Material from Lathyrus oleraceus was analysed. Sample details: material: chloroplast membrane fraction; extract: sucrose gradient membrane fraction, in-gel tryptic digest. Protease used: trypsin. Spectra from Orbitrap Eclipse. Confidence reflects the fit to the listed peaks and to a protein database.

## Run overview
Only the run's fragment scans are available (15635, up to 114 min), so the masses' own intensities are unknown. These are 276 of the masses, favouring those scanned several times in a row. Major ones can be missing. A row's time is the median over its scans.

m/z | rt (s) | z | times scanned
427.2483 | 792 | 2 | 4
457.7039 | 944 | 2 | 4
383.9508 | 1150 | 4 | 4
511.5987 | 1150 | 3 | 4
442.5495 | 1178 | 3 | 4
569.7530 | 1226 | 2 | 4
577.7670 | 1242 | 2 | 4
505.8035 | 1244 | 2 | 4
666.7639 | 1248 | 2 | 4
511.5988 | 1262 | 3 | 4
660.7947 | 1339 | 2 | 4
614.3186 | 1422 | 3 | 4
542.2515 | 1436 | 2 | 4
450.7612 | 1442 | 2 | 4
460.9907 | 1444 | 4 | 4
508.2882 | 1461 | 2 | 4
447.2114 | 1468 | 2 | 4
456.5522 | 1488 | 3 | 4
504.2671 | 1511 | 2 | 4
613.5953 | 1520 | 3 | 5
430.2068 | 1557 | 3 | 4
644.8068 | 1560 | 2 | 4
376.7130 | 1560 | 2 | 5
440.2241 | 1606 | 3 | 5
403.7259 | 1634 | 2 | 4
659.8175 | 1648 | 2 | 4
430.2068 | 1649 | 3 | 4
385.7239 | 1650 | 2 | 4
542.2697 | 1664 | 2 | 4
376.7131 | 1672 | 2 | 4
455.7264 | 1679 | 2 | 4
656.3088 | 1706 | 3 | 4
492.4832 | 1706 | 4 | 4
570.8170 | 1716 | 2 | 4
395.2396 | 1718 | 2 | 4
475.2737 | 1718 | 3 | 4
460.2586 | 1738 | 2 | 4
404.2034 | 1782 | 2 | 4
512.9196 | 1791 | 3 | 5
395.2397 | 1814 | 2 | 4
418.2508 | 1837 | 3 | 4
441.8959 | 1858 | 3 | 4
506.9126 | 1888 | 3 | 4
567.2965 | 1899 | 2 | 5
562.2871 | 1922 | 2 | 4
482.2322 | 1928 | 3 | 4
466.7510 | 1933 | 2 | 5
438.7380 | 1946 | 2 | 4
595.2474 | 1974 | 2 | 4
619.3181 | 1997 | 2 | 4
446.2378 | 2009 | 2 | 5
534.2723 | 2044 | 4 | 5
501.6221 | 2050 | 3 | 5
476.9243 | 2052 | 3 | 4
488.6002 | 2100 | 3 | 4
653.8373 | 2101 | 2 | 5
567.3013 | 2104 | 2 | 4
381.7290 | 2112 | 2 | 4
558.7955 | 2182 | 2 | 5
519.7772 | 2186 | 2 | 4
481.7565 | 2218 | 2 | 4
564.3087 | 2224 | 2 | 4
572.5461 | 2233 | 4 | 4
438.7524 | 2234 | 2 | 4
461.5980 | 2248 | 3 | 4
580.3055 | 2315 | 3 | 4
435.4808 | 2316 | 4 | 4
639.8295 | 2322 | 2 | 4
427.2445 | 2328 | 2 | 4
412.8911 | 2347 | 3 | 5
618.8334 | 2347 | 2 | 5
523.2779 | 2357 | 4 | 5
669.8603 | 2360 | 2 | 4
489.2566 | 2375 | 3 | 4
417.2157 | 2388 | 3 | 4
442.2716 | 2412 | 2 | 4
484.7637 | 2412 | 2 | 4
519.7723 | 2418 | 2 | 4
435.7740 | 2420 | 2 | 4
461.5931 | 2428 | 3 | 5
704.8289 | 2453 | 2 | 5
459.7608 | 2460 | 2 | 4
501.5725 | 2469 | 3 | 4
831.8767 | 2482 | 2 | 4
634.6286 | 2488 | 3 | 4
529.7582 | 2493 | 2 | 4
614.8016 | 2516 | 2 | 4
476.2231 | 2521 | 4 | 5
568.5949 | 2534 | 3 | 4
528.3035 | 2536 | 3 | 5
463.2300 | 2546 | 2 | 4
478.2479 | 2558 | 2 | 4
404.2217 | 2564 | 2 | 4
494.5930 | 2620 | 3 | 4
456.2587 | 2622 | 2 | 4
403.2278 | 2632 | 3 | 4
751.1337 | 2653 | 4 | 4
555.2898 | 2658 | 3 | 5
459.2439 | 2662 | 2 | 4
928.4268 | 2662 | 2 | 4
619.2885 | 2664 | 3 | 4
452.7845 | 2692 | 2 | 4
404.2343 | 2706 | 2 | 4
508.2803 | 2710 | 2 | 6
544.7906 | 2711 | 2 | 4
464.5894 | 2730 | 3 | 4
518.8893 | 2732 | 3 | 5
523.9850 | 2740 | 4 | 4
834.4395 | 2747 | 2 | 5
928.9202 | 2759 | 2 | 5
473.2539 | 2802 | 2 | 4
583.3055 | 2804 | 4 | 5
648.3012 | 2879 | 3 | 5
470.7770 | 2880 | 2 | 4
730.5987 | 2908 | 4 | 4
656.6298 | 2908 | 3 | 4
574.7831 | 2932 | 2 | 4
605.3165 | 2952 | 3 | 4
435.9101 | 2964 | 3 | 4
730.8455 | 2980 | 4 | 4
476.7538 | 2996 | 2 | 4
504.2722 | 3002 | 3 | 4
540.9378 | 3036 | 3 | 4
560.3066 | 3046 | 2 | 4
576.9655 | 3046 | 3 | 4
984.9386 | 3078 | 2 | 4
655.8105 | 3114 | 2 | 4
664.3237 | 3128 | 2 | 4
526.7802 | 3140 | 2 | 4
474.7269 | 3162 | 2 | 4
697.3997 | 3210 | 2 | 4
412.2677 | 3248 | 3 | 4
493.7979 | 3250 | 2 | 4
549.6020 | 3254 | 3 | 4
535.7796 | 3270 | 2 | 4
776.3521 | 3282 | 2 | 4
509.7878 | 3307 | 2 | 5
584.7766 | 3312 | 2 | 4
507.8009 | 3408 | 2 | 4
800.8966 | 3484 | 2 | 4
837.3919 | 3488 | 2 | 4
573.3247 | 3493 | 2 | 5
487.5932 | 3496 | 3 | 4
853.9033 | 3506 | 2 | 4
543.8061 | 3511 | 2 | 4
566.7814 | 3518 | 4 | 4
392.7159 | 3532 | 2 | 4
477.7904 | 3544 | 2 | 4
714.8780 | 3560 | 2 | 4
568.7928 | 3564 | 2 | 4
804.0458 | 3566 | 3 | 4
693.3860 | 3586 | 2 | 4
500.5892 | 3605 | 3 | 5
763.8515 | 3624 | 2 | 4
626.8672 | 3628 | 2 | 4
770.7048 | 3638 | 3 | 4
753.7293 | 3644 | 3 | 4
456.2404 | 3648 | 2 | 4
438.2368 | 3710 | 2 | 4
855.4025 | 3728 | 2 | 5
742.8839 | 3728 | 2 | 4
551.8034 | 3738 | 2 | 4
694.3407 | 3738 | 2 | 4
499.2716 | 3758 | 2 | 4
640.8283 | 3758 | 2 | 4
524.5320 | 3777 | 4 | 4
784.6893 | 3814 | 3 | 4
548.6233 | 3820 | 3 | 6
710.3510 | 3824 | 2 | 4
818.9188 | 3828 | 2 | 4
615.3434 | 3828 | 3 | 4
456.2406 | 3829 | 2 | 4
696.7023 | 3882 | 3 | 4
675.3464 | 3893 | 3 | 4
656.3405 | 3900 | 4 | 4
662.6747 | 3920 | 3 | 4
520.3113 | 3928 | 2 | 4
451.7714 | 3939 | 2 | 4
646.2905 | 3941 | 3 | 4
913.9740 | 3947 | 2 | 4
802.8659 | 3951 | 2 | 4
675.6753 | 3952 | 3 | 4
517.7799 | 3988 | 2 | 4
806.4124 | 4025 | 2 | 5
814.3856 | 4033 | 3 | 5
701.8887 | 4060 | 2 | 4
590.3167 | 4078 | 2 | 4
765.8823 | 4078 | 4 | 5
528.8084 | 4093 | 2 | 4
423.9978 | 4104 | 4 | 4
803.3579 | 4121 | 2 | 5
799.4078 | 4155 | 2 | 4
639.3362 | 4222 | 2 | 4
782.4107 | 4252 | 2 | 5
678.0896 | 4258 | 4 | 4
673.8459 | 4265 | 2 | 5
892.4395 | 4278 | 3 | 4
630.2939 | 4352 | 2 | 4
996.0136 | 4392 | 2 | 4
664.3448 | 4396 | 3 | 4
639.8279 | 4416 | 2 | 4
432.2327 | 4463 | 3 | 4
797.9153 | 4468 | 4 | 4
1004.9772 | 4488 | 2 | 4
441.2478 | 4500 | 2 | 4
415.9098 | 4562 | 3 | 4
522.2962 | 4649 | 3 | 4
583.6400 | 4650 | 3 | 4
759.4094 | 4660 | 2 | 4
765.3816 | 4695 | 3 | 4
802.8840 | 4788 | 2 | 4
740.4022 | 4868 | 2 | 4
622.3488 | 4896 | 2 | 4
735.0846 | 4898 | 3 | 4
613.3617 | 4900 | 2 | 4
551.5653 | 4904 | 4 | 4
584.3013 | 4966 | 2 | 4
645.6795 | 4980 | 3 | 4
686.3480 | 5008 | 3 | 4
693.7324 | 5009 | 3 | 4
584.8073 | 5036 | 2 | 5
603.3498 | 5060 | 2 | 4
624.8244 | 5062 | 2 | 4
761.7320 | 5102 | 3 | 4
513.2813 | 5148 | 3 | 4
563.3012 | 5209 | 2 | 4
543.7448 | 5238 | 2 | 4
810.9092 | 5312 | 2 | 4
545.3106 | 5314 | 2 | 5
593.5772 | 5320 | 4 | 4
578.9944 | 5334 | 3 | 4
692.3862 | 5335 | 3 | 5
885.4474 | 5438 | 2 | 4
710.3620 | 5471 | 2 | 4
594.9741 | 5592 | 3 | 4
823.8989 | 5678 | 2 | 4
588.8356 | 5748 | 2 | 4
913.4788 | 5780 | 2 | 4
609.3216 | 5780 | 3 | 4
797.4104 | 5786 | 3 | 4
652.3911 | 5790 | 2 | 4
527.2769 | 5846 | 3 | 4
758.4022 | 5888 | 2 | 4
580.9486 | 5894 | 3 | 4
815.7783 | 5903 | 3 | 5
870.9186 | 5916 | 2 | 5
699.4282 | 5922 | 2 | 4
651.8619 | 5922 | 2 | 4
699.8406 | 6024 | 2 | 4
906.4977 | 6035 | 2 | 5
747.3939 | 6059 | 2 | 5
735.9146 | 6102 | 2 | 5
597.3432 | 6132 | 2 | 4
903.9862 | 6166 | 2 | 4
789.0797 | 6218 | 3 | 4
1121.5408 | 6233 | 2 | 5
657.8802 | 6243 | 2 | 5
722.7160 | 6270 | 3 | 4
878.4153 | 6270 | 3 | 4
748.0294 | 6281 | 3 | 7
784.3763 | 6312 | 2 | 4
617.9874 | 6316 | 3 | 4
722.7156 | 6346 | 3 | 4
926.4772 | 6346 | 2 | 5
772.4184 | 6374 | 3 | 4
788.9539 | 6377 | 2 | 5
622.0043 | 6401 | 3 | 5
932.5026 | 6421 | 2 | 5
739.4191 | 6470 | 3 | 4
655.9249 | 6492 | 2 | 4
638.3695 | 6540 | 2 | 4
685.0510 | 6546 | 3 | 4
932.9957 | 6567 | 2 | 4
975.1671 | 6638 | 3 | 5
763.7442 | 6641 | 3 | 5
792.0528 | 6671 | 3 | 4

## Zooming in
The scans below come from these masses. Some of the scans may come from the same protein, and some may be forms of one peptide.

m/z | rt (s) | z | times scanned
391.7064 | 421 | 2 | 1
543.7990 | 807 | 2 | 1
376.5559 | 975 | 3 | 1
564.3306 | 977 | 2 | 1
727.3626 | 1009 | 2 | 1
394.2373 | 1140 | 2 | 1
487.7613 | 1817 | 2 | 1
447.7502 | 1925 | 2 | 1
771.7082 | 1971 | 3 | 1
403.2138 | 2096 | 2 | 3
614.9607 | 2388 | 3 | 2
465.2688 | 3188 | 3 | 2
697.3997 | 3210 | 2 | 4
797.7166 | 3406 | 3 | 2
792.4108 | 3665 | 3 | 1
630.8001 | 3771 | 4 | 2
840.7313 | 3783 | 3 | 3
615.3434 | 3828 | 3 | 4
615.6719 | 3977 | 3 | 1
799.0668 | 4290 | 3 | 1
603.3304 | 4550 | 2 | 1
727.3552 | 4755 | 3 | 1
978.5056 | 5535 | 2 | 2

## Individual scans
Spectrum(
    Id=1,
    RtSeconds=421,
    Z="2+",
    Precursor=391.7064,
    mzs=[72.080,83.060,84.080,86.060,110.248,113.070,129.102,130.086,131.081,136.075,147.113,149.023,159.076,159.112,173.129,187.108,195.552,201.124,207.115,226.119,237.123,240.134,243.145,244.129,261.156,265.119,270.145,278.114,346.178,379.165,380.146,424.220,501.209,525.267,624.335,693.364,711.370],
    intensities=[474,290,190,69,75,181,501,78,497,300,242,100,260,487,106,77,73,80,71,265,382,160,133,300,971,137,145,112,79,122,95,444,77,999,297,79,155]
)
Proposed peptide: ASVTYNK (very high, 99%)
Source protein: Protein TRIGALACTOSYLDIACYLGLYCEROL 4, chloroplastic (KIW84_046252, A0A9D5AVA2)
Peak identities: 525.27 y4; 261.16 y2; 129.10 y1-H2O; 131.08 a2; 159.11 int SV-CO; 72.08 immonium V; 424.22 y3; 237.12 int TY-CO; 136.08 immonium Y; 244.13 y2-NH3; 624.34 y5; 159.08 b2; 147.11 y1; 84.08 immonium K-NH3; 240.13 b3-H2O; 711.37 y6; 265.12 int TY; 243.15 y2-H2O; 278.11 int YN; 173.13 int VT-CO; 201.12 int VT; 693.36 y6-H2O; 130.09 y1-NH3; 187.11 int SV

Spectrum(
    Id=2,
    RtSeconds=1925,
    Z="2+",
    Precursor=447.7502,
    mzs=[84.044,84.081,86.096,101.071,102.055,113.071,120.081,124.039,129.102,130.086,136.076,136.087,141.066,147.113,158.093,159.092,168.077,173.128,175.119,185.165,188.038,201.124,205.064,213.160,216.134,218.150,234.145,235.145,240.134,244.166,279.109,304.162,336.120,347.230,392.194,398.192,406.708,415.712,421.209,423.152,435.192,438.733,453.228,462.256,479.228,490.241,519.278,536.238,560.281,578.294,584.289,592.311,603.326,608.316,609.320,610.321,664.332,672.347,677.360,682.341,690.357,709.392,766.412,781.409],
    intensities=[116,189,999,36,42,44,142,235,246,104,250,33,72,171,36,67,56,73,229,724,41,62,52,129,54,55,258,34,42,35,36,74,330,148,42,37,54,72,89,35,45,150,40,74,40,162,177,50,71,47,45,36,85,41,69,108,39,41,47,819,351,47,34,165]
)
Proposed peptide: IVYGDLSK (very high, 99%)
Source protein: indole-3-pyruvate monooxygenase (KIW84_031067, A0A9D5AZU3)
Peak identities: 86.10 immonium L/I; 682.34 y6; 185.17 a2; 336.12 int YGD; 234.15 y2; 136.08 immonium Y; 129.10 y1-H2O; 84.08 immonium K-NH3; 519.28 y5; 147.11 y1; 781.41 y7; 347.23 y3; 213.16 b2; 130.09 y1-NH3; 462.26 y4; 173.13 int LS-CO; 201.12 int LS; 216.13 y2-H2O; 664.33 y6-H2O

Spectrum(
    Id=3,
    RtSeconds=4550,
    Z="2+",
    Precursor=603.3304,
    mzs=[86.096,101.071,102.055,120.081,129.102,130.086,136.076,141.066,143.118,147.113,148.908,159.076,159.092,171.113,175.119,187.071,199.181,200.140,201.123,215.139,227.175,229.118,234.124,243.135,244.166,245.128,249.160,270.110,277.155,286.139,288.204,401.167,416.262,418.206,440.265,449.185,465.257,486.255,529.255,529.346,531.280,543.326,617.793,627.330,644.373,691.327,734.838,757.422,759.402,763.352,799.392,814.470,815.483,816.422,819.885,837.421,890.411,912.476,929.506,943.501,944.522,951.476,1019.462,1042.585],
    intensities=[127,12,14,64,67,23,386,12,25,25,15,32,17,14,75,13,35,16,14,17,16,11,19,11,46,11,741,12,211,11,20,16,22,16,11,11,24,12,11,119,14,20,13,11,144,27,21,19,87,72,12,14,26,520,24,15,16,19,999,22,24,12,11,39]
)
Proposed peptide: YILGDDLQLR (very high, 99%)
Source protein: Protein root UVB sensitive 5 (KIW84_034206, A0A9D4Y0P6)
Peak identities: 929.51 y8; 249.16 a2; 816.42 y7; 136.08 immonium Y; 277.16 b2; 644.37 y5; 86.10 immonium L/I; 529.35 y4; 759.40 y6; 175.12 y1; 1042.59 y9; 199.18 int IL-CO; 143.12 int LG-CO; 465.26 y8 2+; 416.26 y3; 288.20 y2; 912.48 y8-NH3; 227.18 int IL; 401.17 int LGDD; 171.11 int LG; 201.12 int DL-CO; 799.39 y7-NH3; 101.07 immonium Q; 286.14 int LGD; 229.12 int DL

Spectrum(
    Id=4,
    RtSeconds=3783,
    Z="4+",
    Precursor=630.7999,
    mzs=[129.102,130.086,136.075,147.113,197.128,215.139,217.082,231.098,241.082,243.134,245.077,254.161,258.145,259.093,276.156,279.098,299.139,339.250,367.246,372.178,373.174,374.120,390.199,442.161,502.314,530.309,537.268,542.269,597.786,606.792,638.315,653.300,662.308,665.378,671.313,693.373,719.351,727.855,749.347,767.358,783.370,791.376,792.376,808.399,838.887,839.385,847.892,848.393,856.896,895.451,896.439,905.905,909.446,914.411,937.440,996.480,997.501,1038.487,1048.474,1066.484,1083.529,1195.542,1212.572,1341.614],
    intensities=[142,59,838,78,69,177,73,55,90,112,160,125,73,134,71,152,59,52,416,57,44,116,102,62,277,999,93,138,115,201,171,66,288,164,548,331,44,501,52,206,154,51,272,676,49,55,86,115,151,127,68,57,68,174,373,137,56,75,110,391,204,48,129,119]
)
Proposed peptide: RPIYYDEEIEESTKETFNEK (very high, 99%)
Source protein: Uncharacterized protein (KIW84_040770, A0A9D5AKI6)
Peak identities: 530.31 b4; 136.08 immonium Y; 808.40 b6; 671.31 y11 2+; 727.86 y12 2+; 367.25 b3; 1066.48 b8; 937.44 b7; 693.37 b5; 662.31 y11-H2O 2+; 502.31 a4; 792.38 y13 2+; 767.36 y6; 1083.53 y9; 606.79 y10 2+; 215.14 int EI-CO; 914.41 y15 2+; 638.32 y5; 665.38 a5; 245.08 int DE; 783.37 y13-H2O 2+; 279.10 int YD; 856.90 y14 2+; 129.10 y1-H2O; 542.27 y9 2+; 259.09 int EE; 1212.57 y10; 895.45 y7; 254.16 b2; 1341.61 y11; 374.12 int DEE; 597.79 y10-H2O 2+; 848.39 y14-H2O 2+ isotope; 243.13 int EI; 1048.47 b8-H2O; 390.20 y3; 537.27 y4; 241.08 int EE-H2O; 847.89 y14-H2O 2+; 147.11 y1; 1038.49 a8; 258.15 y2-H2O; 217.08 int ES; 276.16 y2; 909.45 a7; 442.16 int YYD; 130.09 y1-NH3; 905.91 y15-NH3 2+; 372.18 int EEI; 231.10 int ET; 749.35 y6-H2O; 339.25 a3; 791.38 b6-NH3; 1195.54 y10-NH3; 373.17 y3-NH3

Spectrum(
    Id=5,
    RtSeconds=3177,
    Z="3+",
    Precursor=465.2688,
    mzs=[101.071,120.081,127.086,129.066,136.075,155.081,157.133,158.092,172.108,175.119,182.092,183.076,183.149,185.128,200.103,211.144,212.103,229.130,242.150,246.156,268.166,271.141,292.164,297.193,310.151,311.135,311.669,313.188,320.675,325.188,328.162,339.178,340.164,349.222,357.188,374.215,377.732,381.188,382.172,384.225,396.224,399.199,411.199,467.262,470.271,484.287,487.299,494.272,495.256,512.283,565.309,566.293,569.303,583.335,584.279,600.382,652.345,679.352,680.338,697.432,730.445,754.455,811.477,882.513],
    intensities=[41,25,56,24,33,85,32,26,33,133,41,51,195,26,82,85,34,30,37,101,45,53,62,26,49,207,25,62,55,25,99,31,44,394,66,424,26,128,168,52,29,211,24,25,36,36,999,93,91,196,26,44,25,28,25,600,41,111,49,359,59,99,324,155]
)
Proposed peptide: QAQALAGGPLIQAR (very high, 99%)
Source protein: SAM domain-containing protein (KIW84_052208, A0A9D4WM32)
Peak identities: 487.30 y4; 600.38 y5; 374.22 y3; 349.22 y6 2+; 697.43 y6; 811.48 y8; 399.20 b4; 311.14 b3-NH3; 512.28 b5; 183.15 int PL-CO; 382.17 b4-NH3; 882.51 y9; 175.12 y1; 381.19 b4-H2O; 679.35 b8-H2O; 246.16 y2; 754.46 y7; 328.16 b3; 494.27 b5-H2O; 495.26 b5-NH3; 211.14 int PL; 155.08 int GP; 200.10 b2; 357.19 y3-NH3; 313.19 int QAL; 127.09 int GP-CO; 271.14 int AQA; 384.23 int AQAL; 183.08 b2-NH3; 310.15 b3-H2O; 680.34 b8-NH3; 268.17 int GPL; 566.29 b6-NH3; 182.09 b2-H2O; 101.07 a1; 242.15 int IQ; 470.27 y4-NH3; 484.29 a5; 212.10 int GGP; 172.11 a2; 157.13 int AL-CO; 229.13 y2-NH3; 158.09 y1-NH3; 565.31 b6-H2O; 377.73 y7 2+; 185.13 int AL; 325.19 int GGPL; 129.07 int AG

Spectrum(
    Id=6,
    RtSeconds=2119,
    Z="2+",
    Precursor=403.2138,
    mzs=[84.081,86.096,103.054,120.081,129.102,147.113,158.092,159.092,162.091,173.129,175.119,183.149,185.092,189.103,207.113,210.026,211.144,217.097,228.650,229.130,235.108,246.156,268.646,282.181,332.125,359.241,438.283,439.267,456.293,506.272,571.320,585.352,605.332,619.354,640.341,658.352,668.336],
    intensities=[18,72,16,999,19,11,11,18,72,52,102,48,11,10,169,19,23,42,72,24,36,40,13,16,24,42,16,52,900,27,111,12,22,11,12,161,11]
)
Proposed peptide: FSDPIAR (very high, 99%)
Source protein: Plastidal glycolate/glycerate translocator 1 (KIW84_043311, A0A9D4XEV5)
Peak identities: 120.08 immonium F; 456.29 y4; 207.11 a2; 658.35 y6; 571.32 y5; 175.12 y1; 86.10 immonium L/I; 228.65 y4 2+; 439.27 y4-NH3; 183.15 int PI-CO; 217.10 b2-H2O; 359.24 y3; 246.16 y2; 235.11 b2; 229.13 y2-NH3; 332.13 b3-H2O; 211.14 int PI; 438.28 y4-H2O; 282.18 int PIA; 640.34 y6-H2O; 158.09 y1-NH3

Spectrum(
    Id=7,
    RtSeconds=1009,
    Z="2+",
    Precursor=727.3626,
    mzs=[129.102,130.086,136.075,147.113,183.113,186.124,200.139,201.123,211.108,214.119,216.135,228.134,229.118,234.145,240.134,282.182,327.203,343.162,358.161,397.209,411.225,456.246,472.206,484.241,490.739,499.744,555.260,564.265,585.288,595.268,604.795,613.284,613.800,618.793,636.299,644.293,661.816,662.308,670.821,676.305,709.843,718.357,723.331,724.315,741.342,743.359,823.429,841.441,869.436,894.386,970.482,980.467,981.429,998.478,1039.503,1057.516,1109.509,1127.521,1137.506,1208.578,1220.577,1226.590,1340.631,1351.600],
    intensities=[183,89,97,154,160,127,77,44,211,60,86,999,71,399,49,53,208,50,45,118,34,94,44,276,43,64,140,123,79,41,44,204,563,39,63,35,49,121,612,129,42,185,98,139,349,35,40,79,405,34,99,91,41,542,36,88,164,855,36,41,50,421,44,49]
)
Proposed peptide: LNVEEKQESYSK (very high, 99%)
Source protein: Plastid inner envelope membrane protein (FAX1, A0A0B4R6Z8)
Peak identities: 228.13 b2; 1127.52 y9; 670.82 y11 2+; 613.80 y10 2+; 998.48 y8; 1226.59 y10; 869.44 y7; 234.15 y2; 741.34 y6; 484.24 y4; 211.11 b2-NH3; 327.20 b3; 613.28 y5; 718.36 precursor-H2O 2+; 129.10 y1-H2O; 1109.51 y9-H2O; 147.11 y1; 555.26 y9-H2O 2+; 724.32 y6-NH3; 186.12 int NV-CO; 564.27 y9 2+; 662.31 y11-NH3 2+; 397.21 y3; 970.48 b8; 723.33 y6-H2O; 136.08 immonium Y; 456.25 b4; 980.47 y8-H2O; 130.09 y1-NH3; 1057.52 b9; 216.14 y2-H2O; 585.29 b5; 841.44 b7; 200.14 a2; 229.12 int VE; 499.74 y8 2+; 214.12 int NV; 343.16 int NVE; 1220.58 b10; 661.82 y11-H2O 2+; 358.16 int VEE; 604.80 y10-H2O 2+; 472.21 int NVEE; 1340.63 y11; 201.12 int VE-CO; 490.74 y8-H2O 2+; 1208.58 y10-H2O; 595.27 y5-H2O; 823.43 b7-H2O; 1039.50 b9-H2O

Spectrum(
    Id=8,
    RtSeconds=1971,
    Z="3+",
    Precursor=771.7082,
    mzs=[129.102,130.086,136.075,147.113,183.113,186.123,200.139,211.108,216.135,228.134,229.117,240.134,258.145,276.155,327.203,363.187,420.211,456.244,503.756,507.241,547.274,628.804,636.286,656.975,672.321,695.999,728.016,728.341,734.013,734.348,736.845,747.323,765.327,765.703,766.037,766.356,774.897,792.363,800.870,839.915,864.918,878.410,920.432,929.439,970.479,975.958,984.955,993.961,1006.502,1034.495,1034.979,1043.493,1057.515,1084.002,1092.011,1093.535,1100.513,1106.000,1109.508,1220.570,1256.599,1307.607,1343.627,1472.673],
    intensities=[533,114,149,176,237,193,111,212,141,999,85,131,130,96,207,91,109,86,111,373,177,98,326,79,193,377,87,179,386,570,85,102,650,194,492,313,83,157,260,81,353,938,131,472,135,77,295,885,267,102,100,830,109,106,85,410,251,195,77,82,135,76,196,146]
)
Relative to scan 7, the neutral mass is about 859.39 Da heavier. Recurring here: scan 7's b2, b3, b4, b8, b9, b10 and y1. Moved by the same mass, divided by the ion's charge: scan 7's y2 to 1093.54 (y10 here), y3 to 1256.60 (y11 here), y4 to 1343.63 (y12 here), y5 to 1472.67 (y13 here), y8 2+ to 929.44 (y16 2+ here).
Proposed peptide: LNVEEKQESYSKLEESGSEK (very high, 99%)
Source protein: Plastid inner envelope membrane protein (FAX1, A0A0B4R6Z8)
Peak identities: 228.13 b2; 878.41 y8; 993.96 y17 2+; 1043.49 y18 2+; 765.33 y7; 734.35 y19 3+ isotope; 129.10 y1-H2O; 766.04 precursor-NH3 3+; 929.44 y16 2+; 1093.54 y10; 734.01 y19 3+; 696.00 y18 3+; 507.24 y5; 864.92 y15 2+; 636.29 y6; 984.96 y17-H2O 2+; 1006.50 y9; 800.87 y14 2+; 1100.51 y19 2+; 211.11 b2-NH3; 327.20 b3; 1343.63 y12; 765.70 precursor-H2O 3+; 672.32 y12 2+; 547.27 y10 2+; 147.11 y1; 792.36 y14-NH3 2+; 136.08 immonium Y; 1472.67 y13; 216.14 int SK; 1256.60 y11; 970.48 b8; 920.43 y16-H2O 2+; 258.15 y2-H2O; 130.09 y1-NH3; 503.76 y9 2+; 200.14 a2; 420.21 y4; 1057.52 b9; 1084.00 b19 2+; 747.32 y7-H2O; 1034.50 y18-H2O 2+; 1034.98 y18-NH3 2+; 628.80 y11 2+; 276.16 y2; 363.19 y3; 456.24 b4; 229.12 int VE; 1092.01 y19-NH3 2+; 736.85 y13 2+; 774.90 b13 2+; 1220.57 b10; 975.96 b17 2+; 1307.61 b11

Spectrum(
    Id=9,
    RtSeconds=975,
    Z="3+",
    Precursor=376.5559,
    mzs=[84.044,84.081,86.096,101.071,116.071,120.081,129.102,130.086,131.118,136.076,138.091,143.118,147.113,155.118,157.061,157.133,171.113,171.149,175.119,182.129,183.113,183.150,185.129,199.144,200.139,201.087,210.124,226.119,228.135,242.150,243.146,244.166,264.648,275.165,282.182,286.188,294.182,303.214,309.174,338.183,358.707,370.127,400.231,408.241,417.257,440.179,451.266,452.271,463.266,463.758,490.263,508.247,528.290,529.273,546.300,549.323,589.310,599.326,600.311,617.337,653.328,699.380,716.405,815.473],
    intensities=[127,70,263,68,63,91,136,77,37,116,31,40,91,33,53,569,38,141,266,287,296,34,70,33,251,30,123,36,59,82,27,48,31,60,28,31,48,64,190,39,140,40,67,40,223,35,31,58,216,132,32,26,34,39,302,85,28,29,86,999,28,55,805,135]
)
Proposed peptide: ALQVVAENKR (very high, 99%)
Source protein: Uncharacterized protein (KIW84_041391, A0A9D5AL90)
Peak identities: 617.34 y5; 716.41 y6; 157.13 a2; 546.30 y4; 175.12 y1; 86.10 immonium L/I; 200.14 int QV-CO; 417.26 y3; 463.27 y8-H2O 2+; 309.17 y5 2+; 171.15 int VV-CO; 358.71 y6 2+; 815.47 y7; 463.76 y8-NH3 2+; 84.04 immonium E-H2O; 600.31 y5-NH3; 242.15 int LQ; 84.08 immonium K-NH3; 185.13 b2; 101.07 immonium Q; 400.23 y3-NH3; 303.21 y2; 228.14 int QV; 699.38 y6-NH3; 143.12 int VA-CO; 408.24 y7 2+; 529.27 y4-NH3; 171.11 int VA; 528.29 y4-H2O; 199.14 int VV; 264.65 y4-H2O 2+; 286.19 y2-NH3; 201.09 int AE; 599.33 y5-H2O; 243.15 int NK

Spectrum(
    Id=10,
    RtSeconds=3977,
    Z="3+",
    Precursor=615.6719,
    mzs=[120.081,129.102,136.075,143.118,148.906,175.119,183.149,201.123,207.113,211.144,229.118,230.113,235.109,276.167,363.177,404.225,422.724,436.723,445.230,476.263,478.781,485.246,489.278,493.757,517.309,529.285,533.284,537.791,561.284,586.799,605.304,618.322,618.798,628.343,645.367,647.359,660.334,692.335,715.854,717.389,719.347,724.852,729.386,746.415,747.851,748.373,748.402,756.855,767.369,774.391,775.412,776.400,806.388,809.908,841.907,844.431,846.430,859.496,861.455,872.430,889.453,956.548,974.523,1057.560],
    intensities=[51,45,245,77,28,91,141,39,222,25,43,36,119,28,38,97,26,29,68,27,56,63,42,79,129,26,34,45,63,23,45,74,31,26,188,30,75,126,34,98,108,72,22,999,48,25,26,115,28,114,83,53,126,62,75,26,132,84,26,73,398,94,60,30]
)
Proposed peptide: GLPHQIQ[Deamidated]NPITQIQTR (low, 60%) / GLPHQ[Deamidated]IQNPITQIQTR (very low, 30%)
The doubt is over which residue is modified.
Source protein: SAM domain-containing protein (KIW84_052208, A0A9D4WM32)
Peak identities, assuming the first: 746.42 y6; 889.45 b8; 645.37 y5; 183.15 int LP-CO; 517.31 y4; 719.35 int PHQIQ[Deamidated]N; 404.23 y3; 956.55 y8; 175.12 y1; 859.50 y7; 775.41 b7; 493.76 b9 2+; 143.12 a2; 872.43 b8-NH3; 445.23 b8 2+; 485.25 b9-NH3 2+; 478.78 y8 2+; 605.30 int PHQIQ[Deamidated]; 363.18 int PHQ; 230.11 int TQ; 533.28 b5; 276.17 y2; 476.26 int LPHQ; 628.34 y5-NH3; 861.46 a8; 211.14 int LP; 729.39 y6-NH3

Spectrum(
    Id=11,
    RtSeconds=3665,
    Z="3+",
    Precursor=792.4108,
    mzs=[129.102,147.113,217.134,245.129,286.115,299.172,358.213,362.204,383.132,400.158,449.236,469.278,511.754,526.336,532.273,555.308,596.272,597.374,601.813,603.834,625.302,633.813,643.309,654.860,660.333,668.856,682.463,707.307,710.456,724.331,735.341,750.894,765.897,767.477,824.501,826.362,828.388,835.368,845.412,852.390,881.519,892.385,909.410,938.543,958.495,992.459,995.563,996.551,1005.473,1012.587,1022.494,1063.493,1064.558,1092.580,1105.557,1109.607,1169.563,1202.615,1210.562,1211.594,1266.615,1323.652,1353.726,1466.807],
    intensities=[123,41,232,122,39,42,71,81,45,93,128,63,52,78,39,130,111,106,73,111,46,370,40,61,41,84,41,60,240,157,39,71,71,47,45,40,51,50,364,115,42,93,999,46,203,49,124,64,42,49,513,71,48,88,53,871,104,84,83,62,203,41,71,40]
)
Proposed peptide: KIGQVAIGGGGGNPFLGQQM[Oxidation]SSQK (very high, 99%)
Source protein: AAA+ ATPase domain-containing protein (KIW84_050337, A0A9D5A987)
Peak identities: 909.41 y8; 1109.61 b13; 1022.49 y9; 633.81 y11 2+; 845.41 y8-CH4SO; 710.46 b7; 217.13 int PF-CO; 958.50 y9-CH4SO; 1266.62 y11; 724.33 y6; 555.31 b13 2+; 449.24 y4; 995.56 b12; 129.10 y1-H2O; 245.13 int PF; 852.39 y7; 596.27 y5; 603.83 b14 2+; 597.37 b6; 1169.56 y10; 892.39 y8-NH3; 1092.58 b13-NH3; 1202.62 y11-CH4SO; 668.86 b15-NH3 2+; 362.20 y3; 526.34 b5; 601.81 y11-CH4SO 2+; 1353.73 b15; 358.21 int PFL; 707.31 y6-NH3; 511.75 y9 2+; 835.37 y7-NH3; 767.48 b8; 625.30 y11-NH3 2+; 938.54 b11; 824.50 b9; 881.52 b10; 299.17 int IGQ; 1005.47 y9-NH3; 147.11 y1; 682.46 a7; 660.33 y6-CH4SO; 1466.81 b16; 532.27 y5-CH4SO; 286.12 int GGGN

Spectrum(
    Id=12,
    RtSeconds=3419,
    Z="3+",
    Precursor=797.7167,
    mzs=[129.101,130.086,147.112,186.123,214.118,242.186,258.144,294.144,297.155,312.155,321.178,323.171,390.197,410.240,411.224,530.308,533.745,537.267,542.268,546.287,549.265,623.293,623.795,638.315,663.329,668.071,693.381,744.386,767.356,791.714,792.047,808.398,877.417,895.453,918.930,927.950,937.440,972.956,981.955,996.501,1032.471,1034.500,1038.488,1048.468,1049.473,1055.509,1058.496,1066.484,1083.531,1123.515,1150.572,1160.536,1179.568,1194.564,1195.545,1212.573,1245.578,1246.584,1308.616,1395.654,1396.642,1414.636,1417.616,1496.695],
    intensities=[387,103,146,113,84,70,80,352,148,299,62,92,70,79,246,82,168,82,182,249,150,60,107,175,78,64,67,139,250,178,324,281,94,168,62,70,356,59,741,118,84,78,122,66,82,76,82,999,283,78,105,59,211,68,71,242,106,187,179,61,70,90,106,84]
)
Proposed peptide: RPIYYDEEIESTKETFNEK (very high, 99%)
Source protein: a variant or close relative of Uncharacterized protein (KIW84_040770, A0A9D5AKI6)
Peak identities: 1066.48 b8; 129.10 y1-H2O; 937.44 b7; 792.05 precursor-NH3 3+; 1083.53 y9; 808.40 b6; 767.36 y6; 1212.57 y10; 1179.57 b9; 542.27 y9 2+; 1308.62 b10; 791.71 precursor-H2O 3+; 638.32 y5; 533.75 b8 2+; 895.45 y7; 147.11 y1; 1038.49 a8; 996.50 y8; 130.09 y1-NH3; 877.42 b14 2+; 1496.70 b12; 1058.50 b17 2+; 1049.47 b8-H2O isotope; 537.27 y4; 530.31 b4; 258.14 y2-H2O; 663.33 y11 2+; 1195.55 y10-NH3; 390.20 y3; 1194.56 y10-H2O; 1048.47 b8-H2O; 918.93 b15-H2O 2+; 1395.65 b11

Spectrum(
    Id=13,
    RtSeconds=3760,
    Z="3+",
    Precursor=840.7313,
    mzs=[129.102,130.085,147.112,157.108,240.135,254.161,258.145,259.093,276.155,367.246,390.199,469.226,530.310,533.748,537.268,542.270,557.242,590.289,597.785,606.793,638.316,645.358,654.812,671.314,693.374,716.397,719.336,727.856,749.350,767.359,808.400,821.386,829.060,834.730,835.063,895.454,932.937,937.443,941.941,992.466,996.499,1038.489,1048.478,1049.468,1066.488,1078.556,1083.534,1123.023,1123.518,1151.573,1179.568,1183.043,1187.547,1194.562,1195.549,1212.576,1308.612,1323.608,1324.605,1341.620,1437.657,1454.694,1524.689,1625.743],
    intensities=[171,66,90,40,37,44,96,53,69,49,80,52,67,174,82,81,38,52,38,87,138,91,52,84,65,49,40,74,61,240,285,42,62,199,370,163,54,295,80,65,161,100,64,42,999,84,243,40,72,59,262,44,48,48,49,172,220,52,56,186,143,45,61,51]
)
Same neutral mass as scan 4, in a different charge state and at about the same time. Shared peaks include that scan's y7, y9, y9 2+, y10, y10 2+, y11, y11 2+ and y12 2+.
Proposed peptide: RPIYYDEEIEESTKETFNEK (very high, 99%)
Source protein: Uncharacterized protein (KIW84_040770, A0A9D5AKI6)
Peak identities: 1066.49 b8; 835.06 precursor-NH3 3+; 937.44 b7; 808.40 b6; 1179.57 b9; 1083.53 y9; 767.36 y6; 1308.61 b10; 834.73 precursor-H2O 3+; 1341.62 y11; 533.75 b8 2+; 1212.58 y10; 129.10 y1-H2O; 895.45 y7; 996.50 y8; 1437.66 b11; 638.32 y5; 1038.49 a8; 258.15 y2-H2O; 147.11 y1; 606.79 y10 2+; 671.31 y11 2+; 537.27 y4; 542.27 y9 2+; 390.20 y3; 941.94 b15 2+; 727.86 y12 2+; 1123.52 b18 2+ isotope; 276.16 y2; 530.31 b4; 130.09 y1-NH3; 693.37 b5; 992.47 b16 2+; 1048.48 b8-H2O; 1524.69 b12; 749.35 y6-H2O; 1151.57 a9; 1324.61 y11-NH3; 932.94 b15-H2O 2+; 259.09 int EE; 469.23 b7 2+; 654.81 b10 2+; 590.29 b9 2+; 1323.61 y11-H2O; 1625.74 b13; 1195.55 y10-NH3; 367.25 b3; 1187.55 b19 2+; 1194.56 y10-H2O; 1454.69 y12; 254.16 b2; 1049.47 b8-NH3; 1123.02 b18 2+; 719.34 b11 2+; 597.79 y10-H2O 2+

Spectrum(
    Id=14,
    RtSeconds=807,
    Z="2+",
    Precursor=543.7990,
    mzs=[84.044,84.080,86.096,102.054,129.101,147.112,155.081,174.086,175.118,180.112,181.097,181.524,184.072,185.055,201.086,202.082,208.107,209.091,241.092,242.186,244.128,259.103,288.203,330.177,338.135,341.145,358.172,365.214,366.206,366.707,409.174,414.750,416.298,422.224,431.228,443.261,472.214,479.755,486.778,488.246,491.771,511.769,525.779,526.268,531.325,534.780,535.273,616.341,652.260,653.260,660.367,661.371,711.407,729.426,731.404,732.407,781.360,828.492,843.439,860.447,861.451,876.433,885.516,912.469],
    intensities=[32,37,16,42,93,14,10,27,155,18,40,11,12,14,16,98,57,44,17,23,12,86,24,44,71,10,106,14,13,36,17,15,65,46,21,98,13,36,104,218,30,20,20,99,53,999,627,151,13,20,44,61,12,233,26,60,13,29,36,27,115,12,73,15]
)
Proposed peptide: NSGVIKPTDR (very high, 99%)
Source protein: threonine synthase (KIW84_058014, A0A9D4X2Q2)
Peak identities: 729.43 y6; 488.25 y4; 175.12 y1; 616.34 y5; 358.17 b4; 486.78 y9 2+; 202.08 b2; 443.26 y8 2+; 259.10 b3; 885.52 y8; 330.18 a4; 84.08 immonium K-NH3; 828.49 y7; 174.09 a2; 241.09 b3-H2O; 86.10 immonium L/I; 414.75 y7 2+; 912.47 b9; 185.06 b2-NH3; 365.21 y6 2+; 711.41 y6-H2O; 244.13 int SGV; 184.07 b2-H2O; 341.15 b4-NH3
Apparently also in the isolation window: QPEAEDKIR, charge 2, m/z 543.28; its peaks: 288.20 y2; 416.30 y3; 531.33 y4; 660.37 y5; 731.40 y6; 860.45 y7

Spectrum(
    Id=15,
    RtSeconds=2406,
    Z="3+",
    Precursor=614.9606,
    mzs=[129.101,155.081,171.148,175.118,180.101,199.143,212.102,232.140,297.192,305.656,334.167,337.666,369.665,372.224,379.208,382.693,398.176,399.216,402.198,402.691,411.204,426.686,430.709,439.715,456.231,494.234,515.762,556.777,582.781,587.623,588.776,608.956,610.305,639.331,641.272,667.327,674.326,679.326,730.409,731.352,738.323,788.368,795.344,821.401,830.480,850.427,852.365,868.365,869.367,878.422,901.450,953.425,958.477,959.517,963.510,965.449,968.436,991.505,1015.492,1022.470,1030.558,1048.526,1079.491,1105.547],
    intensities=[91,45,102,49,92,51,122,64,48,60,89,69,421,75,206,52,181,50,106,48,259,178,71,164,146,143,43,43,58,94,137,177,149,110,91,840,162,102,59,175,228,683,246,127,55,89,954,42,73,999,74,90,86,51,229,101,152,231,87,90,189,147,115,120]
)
Proposed peptide: RGQGGPGGPGGLGGPM[Oxidation]DFGR (very high, 99%)
Source protein: AAA+ ATPase domain-containing protein (KIW84_050337, A0A9D5A987)
Peak identities: 878.42 b11; 852.37 y8; 667.33 b8; 788.37 y8-CH4SO; 369.67 y6 2+; 411.20 b10 2+; 795.34 y7; 991.51 b12; 963.51 a12; 738.32 y6; 379.21 y3; 398.18 y7 2+; 426.69 y8 2+; 608.96 precursor-H2O 3+; 439.72 b11 2+; 674.33 y6-CH4SO; 610.31 b7; 1048.53 b13; 456.23 b5; 494.23 y4; 588.78 y12 2+; 821.40 b10; 212.10 int GGP; 1105.55 b14; 1079.49 y11; 639.33 a8; 402.20 b10-H2O 2+; 965.45 y9; 641.27 y5; 1022.47 y10; 850.43 a11; 334.17 b8 2+; 1015.49 y11-CH4SO; 958.48 y10-CH4SO; 901.45 y9-CH4SO; 430.71 b11-H2O 2+; 337.67 y6-CH4SO 2+; 232.14 y2; 305.66 b7 2+; 382.69 b9 2+; 175.12 y1; 402.69 b10-NH3 2+; 155.08 int GP; 556.78 y12-CH4SO 2+; 515.76 b13-H2O 2+

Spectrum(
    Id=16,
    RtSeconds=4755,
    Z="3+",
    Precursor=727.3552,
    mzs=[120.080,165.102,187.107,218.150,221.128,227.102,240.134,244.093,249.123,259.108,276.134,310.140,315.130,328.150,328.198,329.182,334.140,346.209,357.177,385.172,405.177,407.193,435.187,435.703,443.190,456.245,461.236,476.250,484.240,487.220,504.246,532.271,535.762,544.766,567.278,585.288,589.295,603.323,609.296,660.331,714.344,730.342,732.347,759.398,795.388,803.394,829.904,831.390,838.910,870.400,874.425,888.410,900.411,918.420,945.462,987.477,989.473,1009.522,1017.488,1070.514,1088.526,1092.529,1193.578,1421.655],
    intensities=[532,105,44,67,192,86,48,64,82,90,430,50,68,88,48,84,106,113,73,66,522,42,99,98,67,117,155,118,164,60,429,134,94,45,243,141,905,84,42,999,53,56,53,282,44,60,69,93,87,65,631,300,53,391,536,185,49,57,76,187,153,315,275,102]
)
Proposed peptide: FQEVPETGVTFADVAGADQAK (very high, 99%)
Source protein: AAA+ ATPase domain-containing protein (KIW84_050337, A0A9D5A987)
Peak identities: 660.33 y7; 589.30 y6; 874.43 y9; 945.46 y10; 120.08 immonium F; 405.18 b3; 276.13 b2; 504.25 b4; 1092.53 y11; 888.41 b8; 759.40 y8; 1193.58 y12; 221.13 int TF-CO; 1070.51 b10-H2O; 987.48 b9; 484.24 int PETGV; 461.24 y4; 1088.53 b10; 585.29 int PETGVT; 532.27 y5; 476.25 a4; 346.21 y3; 334.14 int FAD; 1421.66 b13; 435.19 int TFAD; 831.39 b7; 259.11 b2-NH3; 328.15 int PET; 838.91 y17 2+; 227.10 int PE; 329.18 y3-NH3; 249.12 int TF; 357.18 int QEV; 829.90 y17-H2O 2+; 315.13 int ADQ; 218.15 y2; 385.17 int PETG; 870.40 b8-H2O; 244.09 int DQ; 803.39 a7; 487.22 b4-NH3; 730.34 b6; 310.14 int PET-H2O; 328.20 y3-H2O

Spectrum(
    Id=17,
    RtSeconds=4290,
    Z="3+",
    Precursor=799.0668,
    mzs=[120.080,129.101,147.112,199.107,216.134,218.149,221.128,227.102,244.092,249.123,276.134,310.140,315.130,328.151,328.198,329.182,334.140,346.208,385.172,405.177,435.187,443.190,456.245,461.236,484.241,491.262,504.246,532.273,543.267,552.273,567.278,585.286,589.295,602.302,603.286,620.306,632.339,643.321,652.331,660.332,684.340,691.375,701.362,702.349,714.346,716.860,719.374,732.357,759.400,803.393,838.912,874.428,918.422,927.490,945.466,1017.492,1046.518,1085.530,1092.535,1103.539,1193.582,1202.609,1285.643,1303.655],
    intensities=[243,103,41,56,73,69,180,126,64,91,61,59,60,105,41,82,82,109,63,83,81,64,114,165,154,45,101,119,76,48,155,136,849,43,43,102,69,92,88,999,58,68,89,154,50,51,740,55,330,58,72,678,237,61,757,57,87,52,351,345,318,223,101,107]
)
Relative to scan 16, this peptide measures about 215.13 Da heavier. The peaks in common include that scan's y5, y6, y7, y8, y9, y11, y12 and y17 2+. Shifted by that mass: scan 16's b2 to 491.26 (b4 here), b3 to 620.31 (b5 here), b4 to 719.37 (b6 here), b6 to 945.47 (b8 here), b7 to 1046.52 (b9 here).
Proposed peptide: SKFQEVPETGVTFADVAGADQAK (very high, 99%)
Source protein: AAA+ ATPase domain-containing protein (KIW84_050337, A0A9D5A987)
Peak identities: 660.33 y7; 589.30 y6; 945.47 b8; 719.37 b6; 874.43 y9; 1092.54 y11; 1103.54 b10; 759.40 y8; 1193.58 y12; 120.08 immonium F; 1202.61 b11; 221.13 int TF-CO; 461.24 y4; 702.35 b6-NH3; 484.24 int PETGV; 585.29 int PETGVT; 227.10 int PE; 532.27 y5; 346.21 y3; 1303.66 b12; 328.15 int PET; 129.10 y1-H2O; 620.31 b5; 1285.64 b12-H2O; 504.25 int FQEV; 643.32 b12-H2O 2+; 249.12 int TF; 701.36 b6-H2O; 652.33 b12 2+; 1046.52 b9; 405.18 int FQE; 334.14 int FAD; 329.18 y3-NH3; 435.19 int TFAD; 543.27 b10-H2O 2+; 216.13 b2; 838.91 y17 2+; 218.15 y2; 691.38 a6; 244.09 int DQ; 385.17 int PETG; 276.13 int FQ; 315.13 int ADQ; 310.14 int PET-H2O; 199.11 b2-NH3; 1085.53 b10-H2O; 716.86 b13-H2O 2+; 552.27 b10 2+; 491.26 b4; 328.20 y3-H2O; 147.11 y1

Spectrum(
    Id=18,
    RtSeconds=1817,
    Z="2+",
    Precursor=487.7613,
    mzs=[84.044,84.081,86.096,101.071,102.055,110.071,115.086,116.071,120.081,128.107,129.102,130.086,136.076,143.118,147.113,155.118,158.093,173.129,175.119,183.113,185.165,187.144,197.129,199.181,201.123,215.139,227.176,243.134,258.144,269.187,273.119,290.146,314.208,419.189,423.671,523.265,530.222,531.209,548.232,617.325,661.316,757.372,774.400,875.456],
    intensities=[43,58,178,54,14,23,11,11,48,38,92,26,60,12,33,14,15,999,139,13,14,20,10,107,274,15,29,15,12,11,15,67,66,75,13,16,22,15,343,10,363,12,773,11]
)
Proposed peptide: TVLIEEDR (very high, 99%)
Source protein: Protein root UVB sensitive 5 (KIW84_034206, A0A9D4Y0P6)
Peak identities: 173.13 a2; 774.40 y6; 661.32 y5; 548.23 y4; 201.12 b2; 86.10 immonium L/I; 175.12 y1; 199.18 int LI-CO; 419.19 y3; 290.15 y2; 314.21 b3; 84.04 immonium E-H2O; 227.18 int LI; 530.22 y4-H2O; 273.12 y2-NH3; 531.21 y4-NH3; 158.09 y1-NH3; 243.13 int IE; 215.14 int IE-CO; 102.06 immonium E; 183.11 b2-H2O; 757.37 y6-NH3

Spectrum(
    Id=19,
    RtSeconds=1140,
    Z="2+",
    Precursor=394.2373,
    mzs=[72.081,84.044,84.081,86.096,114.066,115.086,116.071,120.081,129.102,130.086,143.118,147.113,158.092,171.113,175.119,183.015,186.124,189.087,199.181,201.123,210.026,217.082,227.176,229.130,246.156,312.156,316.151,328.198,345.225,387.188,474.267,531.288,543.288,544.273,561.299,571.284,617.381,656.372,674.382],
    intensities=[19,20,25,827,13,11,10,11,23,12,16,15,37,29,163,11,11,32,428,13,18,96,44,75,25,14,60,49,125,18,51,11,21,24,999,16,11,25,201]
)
Proposed peptide: IISEVAR (high, 90%)
Source protein: Sulfoquinovosyl transferase sqd2 (KIW84_034248, A0A9D4XY39)
Peak identities: 561.30 y5; 86.10 immonium L/I; 199.18 a2; 674.38 y6; 175.12 y1; 345.23 y3; 217.08 int SE; 229.13 y2-NH3; 316.15 int SEV; 474.27 y4; 328.20 y3-NH3; 227.18 b2; 158.09 y1-NH3; 189.09 int SE-CO; 171.11 int VA; 246.16 y2; 656.37 y6-H2O; 544.27 y5-NH3; 543.29 y5-H2O; 84.04 immonium E-H2O; 72.08 immonium V; 387.19 int SEVA; 143.12 int VA-CO; 201.12 int IS

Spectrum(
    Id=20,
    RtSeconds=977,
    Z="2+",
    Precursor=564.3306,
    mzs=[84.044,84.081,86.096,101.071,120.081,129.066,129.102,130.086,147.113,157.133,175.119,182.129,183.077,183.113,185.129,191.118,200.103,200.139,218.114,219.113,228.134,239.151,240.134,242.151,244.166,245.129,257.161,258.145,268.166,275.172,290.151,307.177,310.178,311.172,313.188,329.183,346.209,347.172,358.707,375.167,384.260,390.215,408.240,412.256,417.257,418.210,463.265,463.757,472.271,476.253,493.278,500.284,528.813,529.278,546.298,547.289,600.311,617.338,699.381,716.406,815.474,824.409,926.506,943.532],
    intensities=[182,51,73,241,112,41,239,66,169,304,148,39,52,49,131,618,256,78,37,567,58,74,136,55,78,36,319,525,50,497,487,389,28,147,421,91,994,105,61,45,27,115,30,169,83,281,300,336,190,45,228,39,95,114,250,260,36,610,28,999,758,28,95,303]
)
The same neutral mass as scan 9, at another charge and at about the same time. Recurring here: that scan's y1, y3, y4, y5, y6, y6 2+, y7 and y7 2+.
Proposed peptide: ALQVVAENKR (very high, 99%)
Source protein: Uncharacterized protein (KIW84_041391, A0A9D5AL90)
Peak identities: 716.41 y6; 815.47 y7; 617.34 y5; 313.19 b3; 463.76 y8-NH3 2+; 157.13 a2; 943.53 y8; 463.27 y8-H2O 2+; 546.30 y4; 101.07 immonium Q; 472.27 y8 2+; 84.04 immonium E-H2O; 412.26 b4; 175.12 y1; 185.13 b2; 529.28 y4-NH3; 926.51 y8-NH3; 528.81 y9 2+; 417.26 y3; 200.14 int QV-CO; 86.10 immonium L/I; 358.71 y6 2+; 228.13 int QV; 242.15 int LQ; 84.08 immonium K-NH3; 600.31 y5-NH3; 408.24 y7 2+; 699.38 y6-NH3; 384.26 a4

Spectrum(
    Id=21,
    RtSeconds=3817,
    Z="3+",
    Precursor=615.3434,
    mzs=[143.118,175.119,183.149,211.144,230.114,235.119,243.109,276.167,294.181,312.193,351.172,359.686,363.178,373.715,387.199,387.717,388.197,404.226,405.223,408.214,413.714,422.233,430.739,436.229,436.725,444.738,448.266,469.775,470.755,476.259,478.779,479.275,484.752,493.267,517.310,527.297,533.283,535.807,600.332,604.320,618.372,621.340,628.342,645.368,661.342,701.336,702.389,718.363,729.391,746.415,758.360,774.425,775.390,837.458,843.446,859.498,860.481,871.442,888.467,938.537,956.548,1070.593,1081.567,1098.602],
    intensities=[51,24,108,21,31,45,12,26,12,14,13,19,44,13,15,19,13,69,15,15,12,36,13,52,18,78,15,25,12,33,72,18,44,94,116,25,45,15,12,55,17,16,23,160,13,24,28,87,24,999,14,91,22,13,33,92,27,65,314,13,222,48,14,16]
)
Proposed peptide: GLPHQIQNPITQIQTR (very high, 98%)
Source protein: SAM domain-containing protein (KIW84_052208, A0A9D4WM32)
Peak identities: 746.42 y6; 888.47 b8; 956.55 y8; 645.37 y5; 517.31 y4; 183.15 int LP-CO; 493.27 b9 2+; 859.50 y7; 774.43 b7; 718.36 int PHQIQN; 444.74 b8 2+; 478.78 y8 2+; 404.23 y3; 871.44 b8-NH3; 604.32 int PHQIQ; 436.23 b8-NH3 2+; 143.12 a2; 1070.59 y9; 235.12 int PH; 533.28 b5; 484.75 b9-NH3 2+; 363.18 int PHQ; 476.26 int LPHQ; 230.11 int TQ; 276.17 y2; 469.78 y8-H2O 2+; 729.39 y6-NH3; 175.12 y1; 628.34 y5-NH3; 211.14 int LP; 387.72 b7 2+; 1098.60 b10; 535.81 y9 2+; 405.22 b4; 387.20 y3-NH3; 312.19 int PIT; 373.72 y6 2+; 837.46 y14 2+; 938.54 y8-H2O; 243.11 int QN; 600.33 b11 2+; 294.18 int PIT-H2O

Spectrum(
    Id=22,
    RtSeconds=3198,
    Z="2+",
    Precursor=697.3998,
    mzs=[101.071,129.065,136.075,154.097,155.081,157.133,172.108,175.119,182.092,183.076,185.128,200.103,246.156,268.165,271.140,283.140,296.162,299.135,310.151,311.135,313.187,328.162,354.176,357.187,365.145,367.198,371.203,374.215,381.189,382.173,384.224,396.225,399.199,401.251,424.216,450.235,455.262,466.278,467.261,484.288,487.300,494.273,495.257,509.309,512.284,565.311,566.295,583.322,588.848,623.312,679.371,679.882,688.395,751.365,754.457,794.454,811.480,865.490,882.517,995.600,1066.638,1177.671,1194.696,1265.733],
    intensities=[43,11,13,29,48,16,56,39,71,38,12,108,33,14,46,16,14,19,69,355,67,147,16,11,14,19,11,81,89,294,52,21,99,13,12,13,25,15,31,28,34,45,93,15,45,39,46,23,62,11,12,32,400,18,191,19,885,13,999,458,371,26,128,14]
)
Same neutral mass as scan 5, in a different charge state and at about the same time. Shared peaks include that scan's b5, y1, y2, y3, y4, y7, y8 and y9.
Proposed peptide: QAQALAGGPLIQAR (very high, 99%)
Source protein: SAM domain-containing protein (KIW84_052208, A0A9D4WM32)
Peak identities: 882.52 y9; 811.48 y8; 995.60 y10; 688.40 precursor-H2O 2+; 1066.64 y11; 311.14 b3-NH3; 382.17 b4-NH3; 754.46 y7; 328.16 b3; 1194.70 y12; 200.10 b2; 399.20 b4; 495.26 b5-NH3; 381.19 b4-H2O; 374.22 y3; 182.09 b2-H2O; 310.15 b3-H2O; 313.19 int QAL; 172.11 a2; 384.22 int AQAL; 155.08 int GP; 271.14 int AQA; 566.30 b6-NH3; 494.27 b5-H2O; 512.28 b5; 101.07 a1; 175.12 y1; 565.31 b6-H2O; 183.08 b2-NH3; 487.30 y4; 246.16 y2; 484.29 a5; 1177.67 y12-NH3; 583.32 b6; 794.45 y8-NH3; 283.14 int AGGP; 157.13 int AL-CO; 1265.73 y13; 268.17 int GPL; 865.49 y9-NH3; 185.13 int AL; 129.07 int AG; 357.19 y3-NH3; 371.20 a4; 623.31 b7-NH3

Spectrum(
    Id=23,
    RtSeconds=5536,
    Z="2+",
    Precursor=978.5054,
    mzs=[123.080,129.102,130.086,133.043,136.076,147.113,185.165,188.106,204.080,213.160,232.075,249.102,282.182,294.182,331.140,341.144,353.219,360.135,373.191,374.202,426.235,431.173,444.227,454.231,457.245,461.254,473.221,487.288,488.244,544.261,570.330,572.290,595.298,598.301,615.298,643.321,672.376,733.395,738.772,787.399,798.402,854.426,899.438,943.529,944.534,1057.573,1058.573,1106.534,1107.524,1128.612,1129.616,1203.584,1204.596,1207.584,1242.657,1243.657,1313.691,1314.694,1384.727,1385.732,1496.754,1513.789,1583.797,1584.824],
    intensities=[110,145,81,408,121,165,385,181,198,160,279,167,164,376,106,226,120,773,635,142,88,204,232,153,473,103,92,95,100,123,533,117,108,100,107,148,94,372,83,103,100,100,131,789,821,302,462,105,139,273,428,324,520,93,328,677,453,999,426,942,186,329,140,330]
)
Proposed peptide: LVC[Carbamidomethyl]AQAANANPLYLYFK (very high, 99%)
Source protein: threonine synthase (KIW84_058014, A0A9D4X2Q2)
Peak identities: 944.53 y7 isotope; 943.53 y7; 360.14 int C[Carbamidomethyl]AQ; 373.19 b3; 570.33 y4; 457.25 y3; 1313.69 y11; 1384.73 y12; 133.04 immonium C(cam); 185.17 a2; 294.18 y2; 733.40 y5; 1242.66 y10; 1057.57 y8; 1128.61 y9; 444.23 b4; 431.17 int C[Carbamidomethyl]AQA; 147.11 y1; 213.16 b2; 643.32 b6; 129.10 y1-H2O; 899.44 b9; 136.08 immonium Y; 572.29 b5; 130.09 y1-NH3

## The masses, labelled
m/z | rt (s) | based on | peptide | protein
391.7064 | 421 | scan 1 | ASVTYNK | Protein TRIGALACTOSYLDIACYLGLYCEROL 4, chloroplastic (A0A9D5AVA2)
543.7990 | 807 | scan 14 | NSGVIKPTDR | threonine synthase (A0A9D4X2Q2)
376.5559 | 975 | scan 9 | ALQVVAENKR | Uncharacterized protein (A0A9D5AL90)
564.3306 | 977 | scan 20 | ALQVVAENKR | Uncharacterized protein (A0A9D5AL90)
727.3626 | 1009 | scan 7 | LNVEEKQESYSK | FAX1
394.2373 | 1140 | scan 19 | IISEVAR | Sulfoquinovosyl transferase sqd2 (A0A9D4XY39)
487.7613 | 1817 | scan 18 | TVLIEEDR | Protein root UVB sensitive 5 (A0A9D4Y0P6)
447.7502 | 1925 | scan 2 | IVYGDLSK | indole-3-pyruvate monooxygenase (A0A9D5AZU3)
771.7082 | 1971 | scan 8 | LNVEEKQESYSKLEESGSEK | FAX1
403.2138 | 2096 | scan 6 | FSDPIAR | Plastidal glycolate/glycerate translocator 1 (A0A9D4XEV5)
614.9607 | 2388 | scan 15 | RGQGGPGGPGGLGGPM[Oxidation]DFGR | AAA+ ATPase domain-containing protein (A0A9D5A987)
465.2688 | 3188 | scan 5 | QAQALAGGPLIQAR | SAM domain-containing protein (A0A9D4WM32)
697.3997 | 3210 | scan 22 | QAQALAGGPLIQAR | SAM domain-containing protein (A0A9D4WM32)
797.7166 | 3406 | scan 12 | RPIYYDEEIESTKETFNEK | a variant or close relative of Uncharacterized protein (A0A9D5AKI6)
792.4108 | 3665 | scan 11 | KIGQVAIGGGGGNPFLGQQM[Oxidation]SSQK | AAA+ ATPase domain-containing protein (A0A9D5A987)
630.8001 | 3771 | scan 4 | RPIYYDEEIEESTKETFNEK | Uncharacterized protein (A0A9D5AKI6)
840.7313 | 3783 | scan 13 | RPIYYDEEIEESTKETFNEK | Uncharacterized protein (A0A9D5AKI6)
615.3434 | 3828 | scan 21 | GLPHQIQNPITQIQTR | SAM domain-containing protein (A0A9D4WM32)
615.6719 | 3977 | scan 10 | GLPHQIQ[Deamidated]NPITQIQTR (site uncertain) | SAM domain-containing protein (A0A9D4WM32)
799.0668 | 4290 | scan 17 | SKFQEVPETGVTFADVAGADQAK | AAA+ ATPase domain-containing protein (A0A9D5A987)
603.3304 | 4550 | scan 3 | YILGDDLQLR | Protein root UVB sensitive 5 (A0A9D4Y0P6)
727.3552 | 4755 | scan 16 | FQEVPETGVTFADVAGADQAK | AAA+ ATPase domain-containing protein (A0A9D5A987)
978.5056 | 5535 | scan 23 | LVC[Carbamidomethyl]AQAANANPLYLYFK | threonine synthase (A0A9D4X2Q2)

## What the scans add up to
- Scans 3 and 18: 2 peptides of Protein root UVB sensitive 5 (KIW84_034206, A0A9D4Y0P6). These scans cover residues 74-91 of its 520 residues.
- Scans 4, 12 and 13: 2 peptides of Uncharacterized protein (KIW84_040770, A0A9D5AKI6) or of its close relatives.
- Scans 5, 10, 21 and 22: 2 peptides of SAM domain-containing protein (KIW84_052208, A0A9D4WM32). These scans cover residues 17-32 and 100-113 of its 270 residues.
- Scans 7 and 8: 2 peptides of Plastid inner envelope membrane protein (FAX1, A0A0B4R6Z8). These scans cover residues 68-87 of its 232 residues.
- Scans 11, 15, 16 and 17: 4 peptides of AAA+ ATPase domain-containing protein (KIW84_050337, A0A9D5A987). These scans cover residues 224-243, 246-268 and 622-645 of its 713 residues.
- Scans 14 and 23: 2 peptides of threonine synthase (KIW84_058014, A0A9D4X2Q2). These scans cover residues 372-388 and 467-476 of its 537 residues.